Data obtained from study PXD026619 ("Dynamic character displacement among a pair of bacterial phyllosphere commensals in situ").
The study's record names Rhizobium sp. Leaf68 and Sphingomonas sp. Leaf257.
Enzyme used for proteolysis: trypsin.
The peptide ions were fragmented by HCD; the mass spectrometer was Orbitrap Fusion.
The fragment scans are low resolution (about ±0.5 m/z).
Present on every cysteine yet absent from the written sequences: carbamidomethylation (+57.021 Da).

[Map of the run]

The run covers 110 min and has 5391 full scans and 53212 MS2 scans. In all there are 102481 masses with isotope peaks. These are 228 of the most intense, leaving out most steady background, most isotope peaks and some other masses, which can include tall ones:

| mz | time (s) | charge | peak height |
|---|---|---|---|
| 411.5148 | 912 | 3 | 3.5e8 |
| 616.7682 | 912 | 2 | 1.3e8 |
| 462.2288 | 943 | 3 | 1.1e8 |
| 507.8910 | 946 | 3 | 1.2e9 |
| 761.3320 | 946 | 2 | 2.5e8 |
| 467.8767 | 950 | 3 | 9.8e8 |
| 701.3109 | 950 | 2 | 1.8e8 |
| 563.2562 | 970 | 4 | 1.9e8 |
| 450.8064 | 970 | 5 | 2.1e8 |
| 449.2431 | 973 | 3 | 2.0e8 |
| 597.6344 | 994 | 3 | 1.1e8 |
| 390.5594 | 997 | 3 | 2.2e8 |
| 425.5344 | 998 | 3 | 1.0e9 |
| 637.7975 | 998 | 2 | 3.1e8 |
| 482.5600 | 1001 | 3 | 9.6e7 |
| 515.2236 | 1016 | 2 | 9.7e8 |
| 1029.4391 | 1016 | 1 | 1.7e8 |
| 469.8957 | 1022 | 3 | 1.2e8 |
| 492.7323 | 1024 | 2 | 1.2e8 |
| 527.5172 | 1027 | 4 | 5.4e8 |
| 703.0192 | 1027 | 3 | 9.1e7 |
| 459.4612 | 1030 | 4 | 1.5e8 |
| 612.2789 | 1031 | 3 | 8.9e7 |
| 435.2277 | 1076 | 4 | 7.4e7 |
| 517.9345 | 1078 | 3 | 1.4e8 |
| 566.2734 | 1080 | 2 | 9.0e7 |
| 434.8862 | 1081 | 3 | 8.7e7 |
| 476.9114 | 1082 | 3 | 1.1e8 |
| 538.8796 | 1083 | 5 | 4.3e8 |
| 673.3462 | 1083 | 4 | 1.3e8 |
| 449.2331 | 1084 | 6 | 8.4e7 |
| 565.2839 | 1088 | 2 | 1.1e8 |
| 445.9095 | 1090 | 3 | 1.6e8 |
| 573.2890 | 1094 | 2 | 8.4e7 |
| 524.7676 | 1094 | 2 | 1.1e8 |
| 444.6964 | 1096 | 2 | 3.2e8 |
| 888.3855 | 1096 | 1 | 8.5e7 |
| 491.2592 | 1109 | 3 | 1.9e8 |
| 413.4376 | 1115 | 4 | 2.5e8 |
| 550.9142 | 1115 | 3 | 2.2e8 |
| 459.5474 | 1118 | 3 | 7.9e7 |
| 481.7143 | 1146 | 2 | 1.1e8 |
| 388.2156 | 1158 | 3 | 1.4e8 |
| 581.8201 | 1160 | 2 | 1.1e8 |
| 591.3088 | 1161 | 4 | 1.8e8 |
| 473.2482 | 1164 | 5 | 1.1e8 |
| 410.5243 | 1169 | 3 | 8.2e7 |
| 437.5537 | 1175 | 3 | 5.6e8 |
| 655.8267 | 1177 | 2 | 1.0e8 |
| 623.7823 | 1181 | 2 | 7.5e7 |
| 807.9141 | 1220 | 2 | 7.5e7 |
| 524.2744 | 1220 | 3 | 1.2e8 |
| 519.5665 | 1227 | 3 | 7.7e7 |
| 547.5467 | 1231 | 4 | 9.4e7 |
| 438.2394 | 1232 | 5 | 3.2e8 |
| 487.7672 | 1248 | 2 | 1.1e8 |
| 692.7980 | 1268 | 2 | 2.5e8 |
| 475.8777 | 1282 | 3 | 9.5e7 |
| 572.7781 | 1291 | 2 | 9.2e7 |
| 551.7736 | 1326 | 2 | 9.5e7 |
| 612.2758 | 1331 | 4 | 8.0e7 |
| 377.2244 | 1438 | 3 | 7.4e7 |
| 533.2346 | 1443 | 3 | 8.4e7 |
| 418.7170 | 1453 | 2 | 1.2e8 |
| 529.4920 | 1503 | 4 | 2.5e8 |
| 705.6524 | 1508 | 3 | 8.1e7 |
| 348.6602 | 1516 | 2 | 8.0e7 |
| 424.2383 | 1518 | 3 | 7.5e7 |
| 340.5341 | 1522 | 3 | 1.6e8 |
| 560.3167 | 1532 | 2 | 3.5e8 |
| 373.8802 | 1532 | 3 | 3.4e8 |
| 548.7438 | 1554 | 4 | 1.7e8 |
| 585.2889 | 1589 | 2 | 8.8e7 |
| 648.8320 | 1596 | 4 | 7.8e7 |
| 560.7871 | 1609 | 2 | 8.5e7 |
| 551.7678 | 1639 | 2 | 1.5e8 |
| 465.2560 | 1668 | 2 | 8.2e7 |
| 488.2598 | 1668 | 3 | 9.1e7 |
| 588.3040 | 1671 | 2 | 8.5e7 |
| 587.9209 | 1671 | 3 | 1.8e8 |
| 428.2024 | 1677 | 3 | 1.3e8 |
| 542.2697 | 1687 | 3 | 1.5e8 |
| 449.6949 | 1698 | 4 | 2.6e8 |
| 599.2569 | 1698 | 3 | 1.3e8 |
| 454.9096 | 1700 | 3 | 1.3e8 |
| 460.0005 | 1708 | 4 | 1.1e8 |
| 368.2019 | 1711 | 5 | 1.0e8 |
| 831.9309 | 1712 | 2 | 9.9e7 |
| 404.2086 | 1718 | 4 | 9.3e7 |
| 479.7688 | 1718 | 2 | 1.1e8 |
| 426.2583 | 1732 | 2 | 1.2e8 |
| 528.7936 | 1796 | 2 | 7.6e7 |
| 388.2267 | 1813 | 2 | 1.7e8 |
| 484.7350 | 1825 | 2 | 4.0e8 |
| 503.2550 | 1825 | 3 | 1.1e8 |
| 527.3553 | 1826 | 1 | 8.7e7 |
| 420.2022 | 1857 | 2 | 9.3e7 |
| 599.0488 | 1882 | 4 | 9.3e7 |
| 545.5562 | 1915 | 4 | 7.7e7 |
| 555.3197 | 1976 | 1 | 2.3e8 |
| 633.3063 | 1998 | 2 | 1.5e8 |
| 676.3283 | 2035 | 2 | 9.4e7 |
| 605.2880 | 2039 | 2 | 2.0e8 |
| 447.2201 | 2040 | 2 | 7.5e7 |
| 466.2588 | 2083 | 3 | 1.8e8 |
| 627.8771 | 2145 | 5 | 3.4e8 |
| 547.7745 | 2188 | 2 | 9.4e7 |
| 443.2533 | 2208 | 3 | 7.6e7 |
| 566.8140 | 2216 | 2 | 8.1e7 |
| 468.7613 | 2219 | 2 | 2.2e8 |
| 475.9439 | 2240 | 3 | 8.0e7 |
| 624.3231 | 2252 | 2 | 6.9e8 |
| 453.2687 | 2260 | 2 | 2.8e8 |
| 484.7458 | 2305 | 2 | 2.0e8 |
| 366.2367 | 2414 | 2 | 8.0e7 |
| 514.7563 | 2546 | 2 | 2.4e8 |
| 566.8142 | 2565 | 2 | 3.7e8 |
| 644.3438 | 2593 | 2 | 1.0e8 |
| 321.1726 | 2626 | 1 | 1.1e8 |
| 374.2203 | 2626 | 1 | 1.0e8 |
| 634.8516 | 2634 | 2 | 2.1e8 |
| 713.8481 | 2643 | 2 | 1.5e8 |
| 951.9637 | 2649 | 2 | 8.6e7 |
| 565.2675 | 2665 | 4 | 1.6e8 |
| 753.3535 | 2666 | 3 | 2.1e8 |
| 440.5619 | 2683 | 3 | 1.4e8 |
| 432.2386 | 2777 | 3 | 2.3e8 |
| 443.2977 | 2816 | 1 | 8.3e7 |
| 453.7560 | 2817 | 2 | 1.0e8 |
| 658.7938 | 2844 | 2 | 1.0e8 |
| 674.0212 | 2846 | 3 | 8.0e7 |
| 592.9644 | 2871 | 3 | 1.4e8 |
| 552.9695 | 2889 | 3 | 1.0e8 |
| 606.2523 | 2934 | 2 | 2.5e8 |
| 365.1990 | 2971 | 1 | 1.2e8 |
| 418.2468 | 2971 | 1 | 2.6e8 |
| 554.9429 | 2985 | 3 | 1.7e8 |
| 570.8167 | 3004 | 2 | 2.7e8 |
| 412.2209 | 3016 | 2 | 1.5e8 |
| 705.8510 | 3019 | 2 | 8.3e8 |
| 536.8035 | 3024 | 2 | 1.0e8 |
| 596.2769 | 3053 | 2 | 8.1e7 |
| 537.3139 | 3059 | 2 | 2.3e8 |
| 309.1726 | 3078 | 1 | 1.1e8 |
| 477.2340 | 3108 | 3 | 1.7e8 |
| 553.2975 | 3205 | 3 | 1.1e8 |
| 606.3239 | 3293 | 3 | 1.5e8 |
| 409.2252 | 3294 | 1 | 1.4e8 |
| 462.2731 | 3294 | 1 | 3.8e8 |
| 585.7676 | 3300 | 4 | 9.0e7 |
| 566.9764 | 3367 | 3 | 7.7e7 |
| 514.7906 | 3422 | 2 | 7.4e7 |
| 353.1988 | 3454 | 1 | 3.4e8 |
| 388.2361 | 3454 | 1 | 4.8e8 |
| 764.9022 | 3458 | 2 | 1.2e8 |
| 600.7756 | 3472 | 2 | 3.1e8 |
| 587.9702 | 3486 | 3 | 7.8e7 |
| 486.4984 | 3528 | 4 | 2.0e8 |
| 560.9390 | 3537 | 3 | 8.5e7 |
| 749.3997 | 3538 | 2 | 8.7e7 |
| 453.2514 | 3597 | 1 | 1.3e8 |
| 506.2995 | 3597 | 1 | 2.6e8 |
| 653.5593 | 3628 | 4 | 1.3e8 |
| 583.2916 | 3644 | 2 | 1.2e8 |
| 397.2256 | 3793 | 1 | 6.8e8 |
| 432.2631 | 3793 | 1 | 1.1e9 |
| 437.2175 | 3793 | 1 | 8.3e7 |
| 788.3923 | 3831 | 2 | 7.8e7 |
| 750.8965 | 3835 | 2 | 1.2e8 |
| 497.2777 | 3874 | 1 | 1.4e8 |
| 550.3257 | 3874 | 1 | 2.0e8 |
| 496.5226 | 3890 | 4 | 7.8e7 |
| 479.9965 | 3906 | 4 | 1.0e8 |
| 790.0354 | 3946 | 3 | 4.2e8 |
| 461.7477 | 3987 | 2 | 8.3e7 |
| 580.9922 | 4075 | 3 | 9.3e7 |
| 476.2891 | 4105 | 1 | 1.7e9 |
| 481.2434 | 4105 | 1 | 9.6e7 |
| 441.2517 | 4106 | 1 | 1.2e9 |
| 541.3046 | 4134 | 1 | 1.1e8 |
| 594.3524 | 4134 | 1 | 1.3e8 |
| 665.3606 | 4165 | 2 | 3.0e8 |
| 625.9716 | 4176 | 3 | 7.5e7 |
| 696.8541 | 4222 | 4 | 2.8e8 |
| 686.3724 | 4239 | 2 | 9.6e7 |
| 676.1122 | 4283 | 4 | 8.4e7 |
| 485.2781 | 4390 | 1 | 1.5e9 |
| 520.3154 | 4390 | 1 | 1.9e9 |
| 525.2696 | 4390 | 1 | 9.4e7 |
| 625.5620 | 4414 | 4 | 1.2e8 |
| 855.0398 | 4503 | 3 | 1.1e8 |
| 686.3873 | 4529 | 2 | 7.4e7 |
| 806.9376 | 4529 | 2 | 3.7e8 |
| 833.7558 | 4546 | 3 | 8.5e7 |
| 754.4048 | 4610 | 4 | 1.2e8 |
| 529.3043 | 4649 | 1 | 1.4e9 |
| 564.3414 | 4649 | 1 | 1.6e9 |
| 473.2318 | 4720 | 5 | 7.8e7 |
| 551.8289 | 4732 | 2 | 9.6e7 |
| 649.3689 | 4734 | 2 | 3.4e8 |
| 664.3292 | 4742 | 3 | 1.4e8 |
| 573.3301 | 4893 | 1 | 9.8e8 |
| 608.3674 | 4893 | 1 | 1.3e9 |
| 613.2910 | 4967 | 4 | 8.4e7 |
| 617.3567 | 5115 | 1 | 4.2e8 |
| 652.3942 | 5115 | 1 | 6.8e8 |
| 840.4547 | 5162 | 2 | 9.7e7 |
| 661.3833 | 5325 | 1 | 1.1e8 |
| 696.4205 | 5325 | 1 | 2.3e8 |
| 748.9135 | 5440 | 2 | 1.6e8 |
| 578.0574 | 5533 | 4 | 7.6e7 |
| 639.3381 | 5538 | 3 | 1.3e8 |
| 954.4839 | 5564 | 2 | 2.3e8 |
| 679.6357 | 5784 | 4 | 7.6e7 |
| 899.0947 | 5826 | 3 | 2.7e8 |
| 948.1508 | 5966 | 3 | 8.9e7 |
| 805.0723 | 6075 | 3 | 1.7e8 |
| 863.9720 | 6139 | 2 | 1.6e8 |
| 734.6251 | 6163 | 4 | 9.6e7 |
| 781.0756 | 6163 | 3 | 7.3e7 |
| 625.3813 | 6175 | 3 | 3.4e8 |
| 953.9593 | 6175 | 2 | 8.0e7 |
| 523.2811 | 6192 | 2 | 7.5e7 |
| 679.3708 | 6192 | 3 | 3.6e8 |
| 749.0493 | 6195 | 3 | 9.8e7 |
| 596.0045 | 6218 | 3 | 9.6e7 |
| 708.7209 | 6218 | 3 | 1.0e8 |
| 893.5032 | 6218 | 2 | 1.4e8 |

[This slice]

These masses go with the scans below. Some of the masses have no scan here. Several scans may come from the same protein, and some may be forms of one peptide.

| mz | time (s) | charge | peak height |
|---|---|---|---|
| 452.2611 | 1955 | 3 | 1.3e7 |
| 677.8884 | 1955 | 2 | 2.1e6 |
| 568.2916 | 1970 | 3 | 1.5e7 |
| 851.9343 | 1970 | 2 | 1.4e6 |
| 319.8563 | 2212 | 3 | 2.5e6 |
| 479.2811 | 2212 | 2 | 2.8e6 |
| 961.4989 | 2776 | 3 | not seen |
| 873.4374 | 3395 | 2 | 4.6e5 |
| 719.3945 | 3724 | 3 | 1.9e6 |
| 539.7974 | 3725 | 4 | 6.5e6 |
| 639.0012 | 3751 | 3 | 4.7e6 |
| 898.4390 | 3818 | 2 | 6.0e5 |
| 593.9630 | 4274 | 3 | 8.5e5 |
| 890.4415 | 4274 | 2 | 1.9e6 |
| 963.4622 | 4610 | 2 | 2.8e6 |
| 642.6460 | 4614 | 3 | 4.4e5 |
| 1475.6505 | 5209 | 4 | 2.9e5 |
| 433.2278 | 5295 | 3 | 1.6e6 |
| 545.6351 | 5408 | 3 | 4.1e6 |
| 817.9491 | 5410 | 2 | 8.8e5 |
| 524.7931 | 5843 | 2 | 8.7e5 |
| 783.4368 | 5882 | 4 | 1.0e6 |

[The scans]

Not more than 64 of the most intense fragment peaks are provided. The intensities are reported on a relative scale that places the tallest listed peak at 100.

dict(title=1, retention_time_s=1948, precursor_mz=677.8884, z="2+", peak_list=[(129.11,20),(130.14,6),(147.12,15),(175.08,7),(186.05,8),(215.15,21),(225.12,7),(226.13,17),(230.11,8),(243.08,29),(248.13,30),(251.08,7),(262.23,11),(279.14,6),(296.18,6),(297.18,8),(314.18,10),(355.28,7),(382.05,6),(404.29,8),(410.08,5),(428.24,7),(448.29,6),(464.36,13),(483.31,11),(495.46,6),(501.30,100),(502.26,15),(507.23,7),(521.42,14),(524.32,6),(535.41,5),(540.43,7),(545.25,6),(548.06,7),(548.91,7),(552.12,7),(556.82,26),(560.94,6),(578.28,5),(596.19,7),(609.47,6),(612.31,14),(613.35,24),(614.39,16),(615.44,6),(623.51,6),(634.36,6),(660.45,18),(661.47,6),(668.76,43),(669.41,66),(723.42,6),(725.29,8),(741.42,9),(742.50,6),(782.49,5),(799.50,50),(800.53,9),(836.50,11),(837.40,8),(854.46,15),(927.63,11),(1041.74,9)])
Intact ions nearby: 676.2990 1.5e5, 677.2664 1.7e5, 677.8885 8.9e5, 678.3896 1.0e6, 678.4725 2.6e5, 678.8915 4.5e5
First choice: ELANKGQIPGVTK 99%
Fragment assignments:
mz,ion
501.30,y5
799.50,y8
668.76,parent-H2O^2
248.13,y2
243.08,b2
556.82,y11^2
613.35,b6
215.15,a2
129.11,y1-H2O
226.13,b2-NH3
614.39,y6
854.46,b8
147.12,y1
502.26,y5 M+1
521.42,y10^2
464.36,y9^2
836.50,b8-H2O
927.63,y9
483.31,y5-H2O
314.18,b3
800.53,y8 M+1
1041.74,y10
741.42,b7
297.18,b3-NH3
230.11,y2-H2O
404.29,y4
428.24,b4
225.12,b2-H2O
723.42,b7-H2O
615.44,y6 M+1
296.18,b3-H2O
782.49,y8-NH3

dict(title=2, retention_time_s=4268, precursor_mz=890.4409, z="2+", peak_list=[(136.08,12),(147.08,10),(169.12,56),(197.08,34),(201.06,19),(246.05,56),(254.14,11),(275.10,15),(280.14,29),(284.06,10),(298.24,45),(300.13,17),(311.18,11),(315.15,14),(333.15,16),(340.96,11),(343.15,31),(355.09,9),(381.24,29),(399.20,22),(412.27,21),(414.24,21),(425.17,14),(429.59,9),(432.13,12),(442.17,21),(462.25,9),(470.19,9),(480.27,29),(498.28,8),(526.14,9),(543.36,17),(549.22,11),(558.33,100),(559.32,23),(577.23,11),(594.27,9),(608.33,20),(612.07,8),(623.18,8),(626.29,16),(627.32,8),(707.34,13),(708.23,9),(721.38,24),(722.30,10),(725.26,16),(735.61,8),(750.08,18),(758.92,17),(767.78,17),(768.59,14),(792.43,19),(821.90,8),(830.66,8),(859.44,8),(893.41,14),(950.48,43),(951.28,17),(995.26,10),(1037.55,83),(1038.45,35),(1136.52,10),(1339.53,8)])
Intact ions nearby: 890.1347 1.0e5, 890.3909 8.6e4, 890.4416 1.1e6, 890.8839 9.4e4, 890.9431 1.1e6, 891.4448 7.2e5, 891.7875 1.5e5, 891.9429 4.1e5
First choice: MNPVTTVSGTAYPWGAK 99%
Fragment assignments:
mz,ion
558.33,y5
1037.55,y10
246.05,b2
950.48,y9
1038.45,y10 M+1
343.15,b3
721.38,y6
559.32,y5 M+1
414.24,a4
442.17,b4
792.43,y7
951.28,y9 M+1
543.36,b5
626.29,b6-H2O
275.10,y3
315.15,a3
425.17,b4-NH3
893.41,y8
136.08,imm(Y)
722.30,y6 M+1
1136.52,y11
147.08,y1
859.44,a9

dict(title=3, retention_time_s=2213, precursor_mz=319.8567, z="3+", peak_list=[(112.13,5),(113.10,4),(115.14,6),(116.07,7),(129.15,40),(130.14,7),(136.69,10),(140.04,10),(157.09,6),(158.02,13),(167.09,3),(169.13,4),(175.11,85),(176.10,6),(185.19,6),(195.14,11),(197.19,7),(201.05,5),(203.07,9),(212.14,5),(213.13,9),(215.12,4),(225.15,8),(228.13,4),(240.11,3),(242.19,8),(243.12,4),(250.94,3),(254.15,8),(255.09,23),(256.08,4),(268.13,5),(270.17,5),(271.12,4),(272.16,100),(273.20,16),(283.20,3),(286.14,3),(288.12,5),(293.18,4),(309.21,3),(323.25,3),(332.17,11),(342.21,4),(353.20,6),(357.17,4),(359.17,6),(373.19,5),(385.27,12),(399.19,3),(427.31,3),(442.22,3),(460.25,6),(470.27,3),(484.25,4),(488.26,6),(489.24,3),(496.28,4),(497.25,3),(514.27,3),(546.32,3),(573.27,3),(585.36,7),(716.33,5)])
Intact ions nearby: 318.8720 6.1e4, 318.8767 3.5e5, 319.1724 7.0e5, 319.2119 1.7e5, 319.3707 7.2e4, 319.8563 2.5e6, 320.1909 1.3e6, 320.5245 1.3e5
First choice: LKMAEIPR 99%
Fragment assignments:
mz,ion
272.16,y2
175.11,y1
255.09,y2-NH3
158.02,y1-NH3
385.27,y3
136.69,y2^2
242.19,b2
254.15,y2-H2O
225.15,b2-NH3
585.36,y5
157.09,y1-H2O
373.19,b3
716.33,y6
293.18,y5^2
514.27,y4
573.27,b5

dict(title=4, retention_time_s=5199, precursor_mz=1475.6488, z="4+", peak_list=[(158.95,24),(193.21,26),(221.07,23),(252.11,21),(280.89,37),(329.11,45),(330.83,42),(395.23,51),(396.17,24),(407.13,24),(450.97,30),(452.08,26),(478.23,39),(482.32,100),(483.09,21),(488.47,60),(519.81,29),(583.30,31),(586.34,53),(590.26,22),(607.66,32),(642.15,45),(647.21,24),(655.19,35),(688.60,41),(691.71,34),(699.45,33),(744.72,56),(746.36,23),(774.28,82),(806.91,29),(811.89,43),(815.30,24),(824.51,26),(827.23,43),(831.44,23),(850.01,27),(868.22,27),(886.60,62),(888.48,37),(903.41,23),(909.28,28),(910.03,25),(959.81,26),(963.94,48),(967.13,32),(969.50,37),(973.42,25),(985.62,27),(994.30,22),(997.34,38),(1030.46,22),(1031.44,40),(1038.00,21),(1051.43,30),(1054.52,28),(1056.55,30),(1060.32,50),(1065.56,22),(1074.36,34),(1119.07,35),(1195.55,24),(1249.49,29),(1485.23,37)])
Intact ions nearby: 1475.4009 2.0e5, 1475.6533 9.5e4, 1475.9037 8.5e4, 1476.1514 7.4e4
First choice: unidentified

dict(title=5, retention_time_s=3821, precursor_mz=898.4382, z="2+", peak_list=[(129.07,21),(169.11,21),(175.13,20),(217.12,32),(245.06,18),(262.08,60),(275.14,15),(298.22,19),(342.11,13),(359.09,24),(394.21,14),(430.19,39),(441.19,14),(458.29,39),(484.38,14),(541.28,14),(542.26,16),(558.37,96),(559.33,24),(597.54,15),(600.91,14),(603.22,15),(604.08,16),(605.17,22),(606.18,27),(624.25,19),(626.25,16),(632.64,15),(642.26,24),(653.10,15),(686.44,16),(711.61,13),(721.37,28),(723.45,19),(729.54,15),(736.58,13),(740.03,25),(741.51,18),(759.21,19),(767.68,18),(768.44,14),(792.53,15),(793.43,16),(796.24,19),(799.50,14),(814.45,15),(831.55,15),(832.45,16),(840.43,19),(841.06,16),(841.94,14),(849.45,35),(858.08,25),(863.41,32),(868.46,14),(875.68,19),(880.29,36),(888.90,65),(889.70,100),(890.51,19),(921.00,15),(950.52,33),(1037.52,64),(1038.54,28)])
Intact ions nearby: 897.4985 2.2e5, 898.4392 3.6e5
Compared with scan 2, this peptide measures about 15.99 Da heavier. Shared peaks include that scan's y3, y5, y6, y7, y9 and y10. Moved by the same mass: that scan's b2 to 262.08, b3 to 359.09, b4 to 458.29, b5 to 559.33.
First choice: M(ox)NPVTTVSGTAYPWGAK 99%
Fragment assignments:
mz,ion
889.70,parent-H2O^2
558.37,y5
1037.52,y10
262.08,b2
430.19,a4
458.29,b4
950.52,y9
721.37,y6
1038.54,y10 M+1
559.33,b5
642.26,b6-H2O
359.09,b3
245.06,b2-NH3
542.26,b5-NH3
275.14,y3
792.53,y7
541.28,b5-H2O or y5-NH3
441.19,b4-NH3
342.11,b3-NH3

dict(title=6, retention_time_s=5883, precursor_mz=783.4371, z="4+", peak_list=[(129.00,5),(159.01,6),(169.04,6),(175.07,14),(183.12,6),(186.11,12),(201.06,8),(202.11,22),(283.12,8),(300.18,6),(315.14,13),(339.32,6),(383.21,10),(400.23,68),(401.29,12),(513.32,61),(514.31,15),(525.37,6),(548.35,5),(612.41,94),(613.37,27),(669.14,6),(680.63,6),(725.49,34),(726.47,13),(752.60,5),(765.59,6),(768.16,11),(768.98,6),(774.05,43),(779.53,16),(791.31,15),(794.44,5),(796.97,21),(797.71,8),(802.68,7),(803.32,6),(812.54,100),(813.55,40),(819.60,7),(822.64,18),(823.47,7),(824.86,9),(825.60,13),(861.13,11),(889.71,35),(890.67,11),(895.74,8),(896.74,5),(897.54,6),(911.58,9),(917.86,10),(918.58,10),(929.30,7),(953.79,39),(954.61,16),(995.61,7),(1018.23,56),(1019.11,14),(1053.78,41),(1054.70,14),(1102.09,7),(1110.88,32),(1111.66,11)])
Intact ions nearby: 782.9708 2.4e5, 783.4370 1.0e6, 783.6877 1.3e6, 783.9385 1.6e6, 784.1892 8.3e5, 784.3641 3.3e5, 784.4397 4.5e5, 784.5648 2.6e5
First choice: LAAEKGVTAAQLALAWVLSQGDDIVPIPGAR 90%
Fragment assignments:
mz,ion
400.23,y4
513.32,y5 or b5
953.79,y18^2
822.64,y8
175.07,y1
401.29,y4 M+1
383.21,y4-NH3
159.01,imm(W)
897.54,y17^2

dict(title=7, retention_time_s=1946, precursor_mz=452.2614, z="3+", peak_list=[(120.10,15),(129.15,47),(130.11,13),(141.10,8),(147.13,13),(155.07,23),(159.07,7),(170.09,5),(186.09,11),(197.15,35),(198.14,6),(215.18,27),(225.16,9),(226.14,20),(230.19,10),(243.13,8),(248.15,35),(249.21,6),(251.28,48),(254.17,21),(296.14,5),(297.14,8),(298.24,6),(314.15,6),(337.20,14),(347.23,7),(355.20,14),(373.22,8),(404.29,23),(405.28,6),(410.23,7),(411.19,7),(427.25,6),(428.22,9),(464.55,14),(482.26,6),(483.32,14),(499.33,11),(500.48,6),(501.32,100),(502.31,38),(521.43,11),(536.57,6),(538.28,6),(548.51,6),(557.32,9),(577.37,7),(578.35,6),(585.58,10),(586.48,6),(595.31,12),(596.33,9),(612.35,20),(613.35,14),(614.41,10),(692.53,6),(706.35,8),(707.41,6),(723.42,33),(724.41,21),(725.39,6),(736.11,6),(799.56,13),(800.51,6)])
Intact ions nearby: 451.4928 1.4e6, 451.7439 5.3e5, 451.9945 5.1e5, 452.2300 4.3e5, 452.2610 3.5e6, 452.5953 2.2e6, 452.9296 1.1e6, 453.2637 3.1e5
The same neutral mass as scan 1, at another charge and at about the same time. The peaks in common include that scan's b4, y1, y2, y4, y5, y8, y9^2 and y10^2.
First choice: ELANKGQIPGVTK 99%
Fragment assignments:
mz,ion
501.32,y5
251.28,y5^2
129.15,y1-H2O
502.31,y5 M+1
248.15,y2
723.42,b7-H2O
215.18,a2
404.29,y4
464.55,y9^2
483.32,y5-H2O
799.56,y8
147.13,y1
595.31,b6-H2O
521.43,y10^2
230.19,y2-H2O
557.32,y11^2
428.22,b4
225.16,b2-H2O
243.13,b2
347.23,y3
411.19,b4-NH3
410.23,b4-H2O
800.51,y8 M+1
314.15,b3
538.28,b5-H2O
405.28,y4 M+1
296.14,b3-H2O

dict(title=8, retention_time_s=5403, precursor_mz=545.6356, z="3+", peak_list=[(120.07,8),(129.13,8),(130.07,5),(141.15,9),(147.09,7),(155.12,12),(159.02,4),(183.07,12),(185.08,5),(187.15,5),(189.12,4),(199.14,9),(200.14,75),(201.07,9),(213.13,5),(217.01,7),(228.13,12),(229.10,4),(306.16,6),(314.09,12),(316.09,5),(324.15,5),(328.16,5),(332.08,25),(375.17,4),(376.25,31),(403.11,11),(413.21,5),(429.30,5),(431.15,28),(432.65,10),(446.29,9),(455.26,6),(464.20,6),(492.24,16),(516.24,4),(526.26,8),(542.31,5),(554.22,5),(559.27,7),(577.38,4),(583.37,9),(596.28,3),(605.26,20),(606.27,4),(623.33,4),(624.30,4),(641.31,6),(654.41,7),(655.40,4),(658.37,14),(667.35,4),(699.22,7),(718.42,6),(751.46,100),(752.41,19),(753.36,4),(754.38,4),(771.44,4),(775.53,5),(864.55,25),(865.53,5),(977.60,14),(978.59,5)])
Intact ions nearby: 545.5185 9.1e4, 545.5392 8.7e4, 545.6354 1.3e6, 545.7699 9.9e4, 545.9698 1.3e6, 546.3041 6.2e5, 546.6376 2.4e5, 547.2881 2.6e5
First choice: NIDTDVIIPAHWLK 99%
Fragment assignments:
mz,ion
751.46,y6
200.14,a2
376.25,y6^2
864.55,y7
752.41,y6 M+1
977.60,y8
658.37,b6
228.13,b2
432.65,y7^2
446.29,y3
583.37,y4
129.13,y1-H2O
147.09,y1
559.27,b5
654.41,y5
641.31,b6-NH3
542.31,b5-NH3
865.53,y7 M+1
429.30,y3-NH3
978.59,y8 M+1
771.44,b7
655.40,y5 M+1

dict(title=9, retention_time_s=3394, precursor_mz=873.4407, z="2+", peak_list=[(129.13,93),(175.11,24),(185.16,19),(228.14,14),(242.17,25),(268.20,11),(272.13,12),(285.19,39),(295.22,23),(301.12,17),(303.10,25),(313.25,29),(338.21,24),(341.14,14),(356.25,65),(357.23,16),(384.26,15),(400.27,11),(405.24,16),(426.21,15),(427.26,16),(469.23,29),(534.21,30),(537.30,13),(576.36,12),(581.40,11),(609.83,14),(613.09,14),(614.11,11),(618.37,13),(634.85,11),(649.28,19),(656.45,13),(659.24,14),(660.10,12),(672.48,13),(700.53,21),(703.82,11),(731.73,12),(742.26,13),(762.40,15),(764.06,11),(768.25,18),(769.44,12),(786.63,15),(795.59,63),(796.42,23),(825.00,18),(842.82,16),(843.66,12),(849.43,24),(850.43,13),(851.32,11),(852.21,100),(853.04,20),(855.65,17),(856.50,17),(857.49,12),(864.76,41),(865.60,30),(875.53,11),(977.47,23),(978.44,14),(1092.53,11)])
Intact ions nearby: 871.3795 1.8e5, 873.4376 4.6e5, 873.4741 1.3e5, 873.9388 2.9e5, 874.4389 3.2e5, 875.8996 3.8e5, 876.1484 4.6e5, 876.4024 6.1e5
First choice: (carb)-LKAIANDQSLDETER 80%
Fragment assignments:
mz,ion
129.13,a1
356.25,b3
795.59,y14^2
864.76,parent-H2O^2
285.19,b2
534.21,y4
469.23,b4
849.43,y7
338.21,b3-H2O
175.11,y1
977.47,y8
649.28,y5
357.23,b3 M+1
405.24,y3
762.40,y6
978.44,y8 M+1
850.43,y7 M+1
1092.53,y9
268.20,b2-NH3

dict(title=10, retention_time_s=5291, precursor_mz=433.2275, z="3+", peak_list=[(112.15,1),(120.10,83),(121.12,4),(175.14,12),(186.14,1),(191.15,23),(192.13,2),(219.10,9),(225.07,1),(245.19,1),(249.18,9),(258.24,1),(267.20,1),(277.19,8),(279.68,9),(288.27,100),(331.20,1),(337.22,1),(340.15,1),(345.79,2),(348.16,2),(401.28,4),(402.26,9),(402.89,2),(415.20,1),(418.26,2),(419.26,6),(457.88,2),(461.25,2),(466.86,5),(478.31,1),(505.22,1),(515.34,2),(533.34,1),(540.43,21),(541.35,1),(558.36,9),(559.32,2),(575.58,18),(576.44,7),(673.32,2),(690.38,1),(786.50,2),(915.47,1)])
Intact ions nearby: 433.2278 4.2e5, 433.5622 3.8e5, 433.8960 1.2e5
First choice: FAFELDPFRR 99%
Fragment assignments:
mz,ion
288.27,y4^2
120.10,imm(F)
191.15,a2
540.43,y8^2
575.58,y4 or y9^2
175.14,y1
558.36,y4-NH3
219.10,b2
402.26,y6^2
466.86,y7^2
461.25,y3-NH3
673.32,y5-NH3
348.16,b3-H2O
559.32,y4-NH3 M+1

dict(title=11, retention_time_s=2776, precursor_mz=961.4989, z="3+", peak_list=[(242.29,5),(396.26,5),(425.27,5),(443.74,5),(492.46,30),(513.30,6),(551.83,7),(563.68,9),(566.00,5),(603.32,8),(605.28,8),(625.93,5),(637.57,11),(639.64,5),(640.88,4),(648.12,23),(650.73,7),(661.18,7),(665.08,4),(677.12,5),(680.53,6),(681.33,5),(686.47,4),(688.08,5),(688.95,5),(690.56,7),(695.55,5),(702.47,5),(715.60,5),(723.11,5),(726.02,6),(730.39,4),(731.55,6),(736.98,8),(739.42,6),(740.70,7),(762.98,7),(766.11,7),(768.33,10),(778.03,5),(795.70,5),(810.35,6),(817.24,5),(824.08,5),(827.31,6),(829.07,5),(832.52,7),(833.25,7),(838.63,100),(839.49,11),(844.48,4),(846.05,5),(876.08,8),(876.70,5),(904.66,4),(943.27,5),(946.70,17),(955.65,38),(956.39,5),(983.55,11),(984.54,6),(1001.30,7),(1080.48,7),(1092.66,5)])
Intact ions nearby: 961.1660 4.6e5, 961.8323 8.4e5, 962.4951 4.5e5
First choice: unknown

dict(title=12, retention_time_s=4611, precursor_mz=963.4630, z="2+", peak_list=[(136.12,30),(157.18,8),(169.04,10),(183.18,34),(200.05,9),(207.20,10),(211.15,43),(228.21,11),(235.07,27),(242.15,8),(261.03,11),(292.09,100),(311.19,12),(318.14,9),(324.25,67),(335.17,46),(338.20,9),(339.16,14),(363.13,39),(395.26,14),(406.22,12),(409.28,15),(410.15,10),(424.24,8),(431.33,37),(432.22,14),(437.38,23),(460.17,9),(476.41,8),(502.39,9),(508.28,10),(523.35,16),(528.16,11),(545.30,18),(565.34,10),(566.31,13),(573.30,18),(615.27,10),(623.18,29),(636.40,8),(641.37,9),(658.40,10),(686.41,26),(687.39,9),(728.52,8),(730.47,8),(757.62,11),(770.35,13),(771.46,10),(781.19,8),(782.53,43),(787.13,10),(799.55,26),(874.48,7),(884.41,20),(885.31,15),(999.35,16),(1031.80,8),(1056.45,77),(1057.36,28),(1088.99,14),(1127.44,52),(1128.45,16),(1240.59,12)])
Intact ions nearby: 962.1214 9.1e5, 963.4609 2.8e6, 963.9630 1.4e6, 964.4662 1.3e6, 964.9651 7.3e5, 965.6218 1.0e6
First choice: YAGAPILIAGDNFGCGSSR 99%
Fragment assignments:
mz,ion
292.09,b3
1056.45,y10
1127.44,y11
335.17,a4
782.53,y15^2
363.13,b4
623.18,y6
1057.36,y10 M+1
235.07,b2
686.41,b7
799.55,b8
884.41,y8
573.30,b6
545.30,a6
1128.45,y11 M+1
999.35,y9
885.31,y8 M+1
770.35,y7
566.31,y5
406.22,y4
1240.59,y12
658.40,a7
207.20,a2
460.17,b5
687.39,b7 M+1
157.18,y1-H2O

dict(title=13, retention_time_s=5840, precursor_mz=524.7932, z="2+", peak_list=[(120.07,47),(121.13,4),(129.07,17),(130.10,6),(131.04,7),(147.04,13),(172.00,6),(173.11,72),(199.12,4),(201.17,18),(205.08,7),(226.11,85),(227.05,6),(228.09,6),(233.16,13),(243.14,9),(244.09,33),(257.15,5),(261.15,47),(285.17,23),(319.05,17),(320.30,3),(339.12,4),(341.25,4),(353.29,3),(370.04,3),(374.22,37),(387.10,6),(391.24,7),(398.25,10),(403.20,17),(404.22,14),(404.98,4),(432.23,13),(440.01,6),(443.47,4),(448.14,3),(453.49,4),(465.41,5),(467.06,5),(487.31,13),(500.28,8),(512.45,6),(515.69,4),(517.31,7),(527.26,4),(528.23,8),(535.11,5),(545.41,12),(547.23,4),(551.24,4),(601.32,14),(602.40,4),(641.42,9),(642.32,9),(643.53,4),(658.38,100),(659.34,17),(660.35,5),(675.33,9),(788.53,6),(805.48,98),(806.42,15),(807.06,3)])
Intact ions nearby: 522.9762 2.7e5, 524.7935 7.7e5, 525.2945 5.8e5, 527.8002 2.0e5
First choice: ELERFLNK 98%
Fragment assignments:
mz,ion
658.38,b5-NH3
120.07,imm(F)
261.15,y2
374.22,y3
244.09,y2-NH3
129.07,y1-H2O
659.34,b5-NH3 M+1
147.04,y1
675.33,b5
243.14,b2
500.28,a4
528.23,b4

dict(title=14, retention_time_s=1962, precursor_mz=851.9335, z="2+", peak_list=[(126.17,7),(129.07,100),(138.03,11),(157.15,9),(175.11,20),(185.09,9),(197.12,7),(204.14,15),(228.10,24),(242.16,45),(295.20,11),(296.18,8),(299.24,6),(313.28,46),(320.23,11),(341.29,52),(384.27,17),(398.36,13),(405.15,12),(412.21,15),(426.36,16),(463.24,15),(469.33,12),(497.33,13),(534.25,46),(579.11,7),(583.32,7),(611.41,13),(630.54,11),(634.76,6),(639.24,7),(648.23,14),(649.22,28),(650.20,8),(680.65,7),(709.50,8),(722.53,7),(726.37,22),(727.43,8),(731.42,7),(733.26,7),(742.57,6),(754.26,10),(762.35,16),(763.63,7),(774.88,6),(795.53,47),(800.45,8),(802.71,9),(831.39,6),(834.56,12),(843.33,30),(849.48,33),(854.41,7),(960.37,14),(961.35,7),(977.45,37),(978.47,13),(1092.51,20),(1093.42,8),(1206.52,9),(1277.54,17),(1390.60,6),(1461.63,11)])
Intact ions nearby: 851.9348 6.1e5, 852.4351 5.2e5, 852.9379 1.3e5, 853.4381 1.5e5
First choice: LKAIANDQSLDETER 99%
Fragment assignments:
mz,ion
795.53,y14^2
534.25,y4
313.28,b3
242.16,b2
977.45,y8
849.48,y7
843.33,parent-H2O^2
649.22,y5
726.37,b7
175.11,y1
1092.51,y9
1277.54,y11
426.36,b4
762.35,y6
960.37,y8-NH3
398.36,a4
497.33,b5
611.41,b6
978.47,y8 M+1
405.15,y3
469.33,a5
1461.63,y13
295.20,b3-H2O
157.15,y1-H2O
1206.52,y10
1093.42,y9 M+1
650.20,y5 M+1
709.50,b7-NH3
727.43,b7 M+1
639.24,y11^2
854.41,b8
583.32,a6
731.42,y13^2
722.53,y13-H2O^2
961.35,y8-NH3 M+1
831.39,y7-H2O
1390.60,y12

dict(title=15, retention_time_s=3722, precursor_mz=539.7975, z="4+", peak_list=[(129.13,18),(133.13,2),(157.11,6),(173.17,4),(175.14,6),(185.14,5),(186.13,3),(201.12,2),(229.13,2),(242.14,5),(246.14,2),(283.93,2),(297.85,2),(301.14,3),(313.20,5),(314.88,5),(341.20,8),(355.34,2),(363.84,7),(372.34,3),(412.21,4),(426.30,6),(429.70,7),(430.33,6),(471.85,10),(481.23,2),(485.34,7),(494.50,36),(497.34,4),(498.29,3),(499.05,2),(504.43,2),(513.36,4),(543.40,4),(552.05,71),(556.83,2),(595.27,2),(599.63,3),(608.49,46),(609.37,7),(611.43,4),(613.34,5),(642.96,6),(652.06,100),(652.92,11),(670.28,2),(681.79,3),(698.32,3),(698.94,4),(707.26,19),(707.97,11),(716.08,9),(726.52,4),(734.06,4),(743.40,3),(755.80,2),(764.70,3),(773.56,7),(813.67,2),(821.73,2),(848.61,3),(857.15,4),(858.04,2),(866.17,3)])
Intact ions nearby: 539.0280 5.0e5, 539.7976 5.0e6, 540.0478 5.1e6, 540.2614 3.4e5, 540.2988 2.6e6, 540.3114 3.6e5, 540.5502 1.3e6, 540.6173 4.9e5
Against scan 14, the neutral mass is about 453.31 Da heavier. The peaks in common include that scan's b2, b3, b4, b5, b7 and y1.
First choice: LKAIANDQSLDETERLIAR 99%
Fragment assignments:
mz,ion
652.06,y11^2
552.05,y9^2
608.49,y10^2
494.50,y8^2
707.26,y12-NH3^2 or y12-H2O^2
716.08,y12^2
341.20,y3-H2O
175.14,y1
426.30,b4
242.14,b2
313.20,b3
497.34,b5
726.52,b7
246.14,y2
229.13,y2-NH3

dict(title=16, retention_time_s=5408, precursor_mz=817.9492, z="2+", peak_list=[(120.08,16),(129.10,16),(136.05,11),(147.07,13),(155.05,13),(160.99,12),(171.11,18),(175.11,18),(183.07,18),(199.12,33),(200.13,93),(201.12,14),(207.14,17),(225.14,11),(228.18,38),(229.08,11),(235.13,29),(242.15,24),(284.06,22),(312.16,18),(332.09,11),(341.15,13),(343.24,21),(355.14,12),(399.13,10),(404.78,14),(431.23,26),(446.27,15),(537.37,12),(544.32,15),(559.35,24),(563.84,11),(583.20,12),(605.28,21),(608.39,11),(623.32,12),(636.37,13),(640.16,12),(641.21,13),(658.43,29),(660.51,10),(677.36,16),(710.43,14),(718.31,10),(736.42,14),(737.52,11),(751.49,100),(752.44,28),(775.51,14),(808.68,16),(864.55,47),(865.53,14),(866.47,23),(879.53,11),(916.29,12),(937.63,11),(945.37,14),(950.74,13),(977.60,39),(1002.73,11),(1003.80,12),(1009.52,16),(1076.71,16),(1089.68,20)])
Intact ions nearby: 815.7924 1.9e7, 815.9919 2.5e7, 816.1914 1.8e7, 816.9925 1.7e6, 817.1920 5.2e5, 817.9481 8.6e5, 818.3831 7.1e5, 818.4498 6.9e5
The same neutral mass as scan 8, in a different charge state and at about the same time. Shared peaks include scan 8's b2, b5, b6, y1, y3, y6, y7 and y8.
First choice: NIDTDVIIPAHWLK 99%
Fragment assignments:
mz,ion
751.49,y6
200.13,a2
864.55,y7
977.60,y8
228.18,b2
658.43,b6
752.44,y6 M+1
559.35,b5
866.47,b8-H2O
343.24,b3
1076.71,y9
446.27,y3
865.53,y7 M+1
147.07,y1
636.37,y5-H2O

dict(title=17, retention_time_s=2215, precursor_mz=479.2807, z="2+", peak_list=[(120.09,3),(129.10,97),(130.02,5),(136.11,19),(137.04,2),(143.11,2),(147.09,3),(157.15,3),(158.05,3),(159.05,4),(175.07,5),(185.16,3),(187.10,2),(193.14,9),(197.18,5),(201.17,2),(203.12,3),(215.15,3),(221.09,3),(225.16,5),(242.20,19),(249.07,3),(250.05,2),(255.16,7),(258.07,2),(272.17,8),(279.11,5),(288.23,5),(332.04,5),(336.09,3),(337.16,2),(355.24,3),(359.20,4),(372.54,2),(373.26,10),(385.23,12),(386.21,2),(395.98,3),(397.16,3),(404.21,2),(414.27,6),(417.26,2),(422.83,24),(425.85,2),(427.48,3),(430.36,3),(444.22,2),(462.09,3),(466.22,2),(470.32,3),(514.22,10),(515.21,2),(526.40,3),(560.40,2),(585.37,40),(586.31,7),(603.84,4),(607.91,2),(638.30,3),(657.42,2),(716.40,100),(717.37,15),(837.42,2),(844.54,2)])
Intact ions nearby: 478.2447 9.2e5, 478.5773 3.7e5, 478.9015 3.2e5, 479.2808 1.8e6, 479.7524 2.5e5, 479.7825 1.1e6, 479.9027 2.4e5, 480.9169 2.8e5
The same neutral mass as scan 3, at another charge and at about the same time. Shared peaks include scan 3's b2, b3, y1, y2, y3, y4, y5 and y6.
First choice: LKMAEIPR 99%
Fragment assignments:
mz,ion
716.40,y6
585.37,y5
422.83,y7^2
242.20,b2
717.37,y6 M+1
385.23,y3
373.26,b3
514.22,y4
272.17,y2
586.31,y5 M+1
255.16,y2-NH3
175.07,y1
225.16,b2-NH3
157.15,y1-H2O
355.24,b3-H2O
515.21,y4 M+1
444.22,b4
386.21,y3 M+1
844.54,y7

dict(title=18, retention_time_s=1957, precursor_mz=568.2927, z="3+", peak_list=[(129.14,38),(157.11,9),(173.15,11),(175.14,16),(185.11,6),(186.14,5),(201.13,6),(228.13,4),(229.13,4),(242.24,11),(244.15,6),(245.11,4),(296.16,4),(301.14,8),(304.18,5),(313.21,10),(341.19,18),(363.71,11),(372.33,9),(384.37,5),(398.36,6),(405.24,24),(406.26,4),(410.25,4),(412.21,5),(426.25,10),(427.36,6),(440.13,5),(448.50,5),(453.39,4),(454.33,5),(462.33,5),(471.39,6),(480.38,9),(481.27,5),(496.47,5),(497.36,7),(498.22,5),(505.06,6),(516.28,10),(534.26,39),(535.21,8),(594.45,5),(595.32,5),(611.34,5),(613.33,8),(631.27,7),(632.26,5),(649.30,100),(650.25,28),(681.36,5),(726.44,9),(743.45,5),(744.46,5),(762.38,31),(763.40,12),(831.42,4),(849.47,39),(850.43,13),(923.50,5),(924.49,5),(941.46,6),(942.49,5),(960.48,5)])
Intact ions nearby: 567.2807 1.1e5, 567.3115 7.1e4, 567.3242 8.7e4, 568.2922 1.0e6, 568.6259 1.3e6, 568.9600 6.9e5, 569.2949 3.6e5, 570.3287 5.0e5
Same neutral mass as scan 14, in a different charge state and at about the same time. The peaks in common include that scan's b6, b7, y1, y3, y4, y5, y6 and y7.
First choice: LKAIANDQSLDETER 98%
Fragment assignments:
mz,ion
649.30,y5
849.47,y7
534.26,y4
762.38,y6
650.25,y5 M+1
405.24,y3
175.14,y1
850.43,y7 M+1
763.40,y6 M+1
363.71,b7^2
242.24,b2
313.21,b3
426.25,b4
516.28,y4-H2O
480.38,b5-NH3 or y8-H2O^2
726.44,b7
157.11,y1-H2O or b3^2
535.21,y4 M+1
631.27,y5-H2O
497.36,b5
941.46,b9
471.39,b9^2
398.36,a4
924.49,b9-NH3
923.50,b9-H2O
960.48,y8-NH3
304.18,y2
611.34,b6
942.49,b9 M+1
406.26,y3 M+1
831.42,y7-H2O
296.16,b3-NH3

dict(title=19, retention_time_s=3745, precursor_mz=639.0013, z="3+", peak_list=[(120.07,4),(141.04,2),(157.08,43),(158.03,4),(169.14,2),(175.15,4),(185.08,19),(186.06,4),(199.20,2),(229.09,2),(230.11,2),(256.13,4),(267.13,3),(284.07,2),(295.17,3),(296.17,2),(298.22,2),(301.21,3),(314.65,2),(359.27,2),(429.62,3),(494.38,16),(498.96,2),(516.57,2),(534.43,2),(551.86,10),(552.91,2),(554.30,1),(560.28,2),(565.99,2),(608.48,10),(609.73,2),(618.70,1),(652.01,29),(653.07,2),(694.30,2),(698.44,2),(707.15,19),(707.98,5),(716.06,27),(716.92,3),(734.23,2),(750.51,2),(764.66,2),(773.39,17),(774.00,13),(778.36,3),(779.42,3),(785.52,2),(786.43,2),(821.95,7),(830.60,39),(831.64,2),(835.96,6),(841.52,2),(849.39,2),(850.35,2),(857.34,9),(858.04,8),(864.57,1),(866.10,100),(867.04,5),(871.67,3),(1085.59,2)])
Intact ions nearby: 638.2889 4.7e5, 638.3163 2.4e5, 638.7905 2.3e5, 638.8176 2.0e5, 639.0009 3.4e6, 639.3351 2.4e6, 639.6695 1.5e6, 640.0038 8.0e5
Relative to scan 15, the neutral mass is about 241.18 Da lighter. Shared peaks include scan 15's y1, y8^2, y9^2, y10^2, y11^2 and y12^2. Shifted by that mass: scan 15's b4 to 185.08 (b2 here), b5 to 256.13 (b3 here).
First choice: AIANDQSLDETERLIAR 99%
Fragment assignments:
mz,ion
866.10,y15^2
157.08,a2 or y1-H2O
830.60,y14^2
652.01,y11^2
716.06,y12^2
185.08,b2
707.15,y12-H2O^2 or y12-NH3^2
773.39,y13^2
494.38,y8^2
551.86,y9^2
608.48,y10^2
857.34,y15-NH3^2 or y15-H2O^2
256.13,b3
175.15,y1
314.65,y5^2

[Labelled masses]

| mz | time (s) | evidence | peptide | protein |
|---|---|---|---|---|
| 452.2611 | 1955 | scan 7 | ELANKGQIPGVTK | rpsN |
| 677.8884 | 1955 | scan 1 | ELANKGQIPGVTK | rpsN |
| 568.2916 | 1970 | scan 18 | LKAIANDQSLDETER | rpsN |
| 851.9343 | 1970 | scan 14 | LKAIANDQSLDETER | rpsN |
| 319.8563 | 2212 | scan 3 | LKMAEIPR | rpsN |
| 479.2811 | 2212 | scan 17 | LKMAEIPR | rpsN |
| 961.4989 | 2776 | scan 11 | no label | - |
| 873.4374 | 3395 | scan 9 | (carb)-LKAIANDQSLDETER (uncertain) | rpsN, if the peptide is right |
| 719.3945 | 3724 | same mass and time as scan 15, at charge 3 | LKAIANDQSLDETERLIAR | rpsN |
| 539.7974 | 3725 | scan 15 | LKAIANDQSLDETERLIAR | rpsN |
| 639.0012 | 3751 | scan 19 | AIANDQSLDETERLIAR | rpsN |
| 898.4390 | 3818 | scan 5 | M(ox)NPVTTVSGTAYPWGAK | leuD |
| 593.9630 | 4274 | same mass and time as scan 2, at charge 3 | MNPVTTVSGTAYPWGAK | leuD |
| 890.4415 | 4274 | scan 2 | MNPVTTVSGTAYPWGAK | leuD |
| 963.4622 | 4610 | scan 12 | YAGAPILIAGDNFGCGSSR | leuD |
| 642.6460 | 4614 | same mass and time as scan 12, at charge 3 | YAGAPILIAGDNFGCGSSR | leuD |
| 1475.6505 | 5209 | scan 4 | no label | - |
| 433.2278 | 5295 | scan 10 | FAFELDPFRR | leuD |
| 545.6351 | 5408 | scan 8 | NIDTDVIIPAHWLK | leuD |
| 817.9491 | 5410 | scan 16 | NIDTDVIIPAHWLK | leuD |
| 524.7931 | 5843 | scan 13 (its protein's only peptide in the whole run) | ELERFLNK | Nucleotidyltransferase AbiEii toxin of type IV toxin-antitoxin system (A0AAX2QBY2) (rests on one peptide) |
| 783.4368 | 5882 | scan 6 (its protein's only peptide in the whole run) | LAAEKGVTAAQLALAWVLSQGDDIVPIPGAR | Aldo/keto reductase (A0A154IL84) (rests on one peptide) |

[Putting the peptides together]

- Scans 1, 3, 7, 14, 15, 17, 18 and 19: 5 peptides of Small ribosomal subunit protein uS14 (rpsN, A0A147HZS0, Sphingomonas sanguinis). These scans cover residues 27-53 and 86-98 of its 101 residues. Scan 9 may belong here too.
- Scans 2, 5, 8, 10, 12 and 16: 4 peptides of 3-isopropylmalate dehydratase small subunit (leuD, A0ABU5LSR8, Sphingomonas sanguinis). These scans cover residues 1-31, 59-77 and 149-158 of its 205 residues.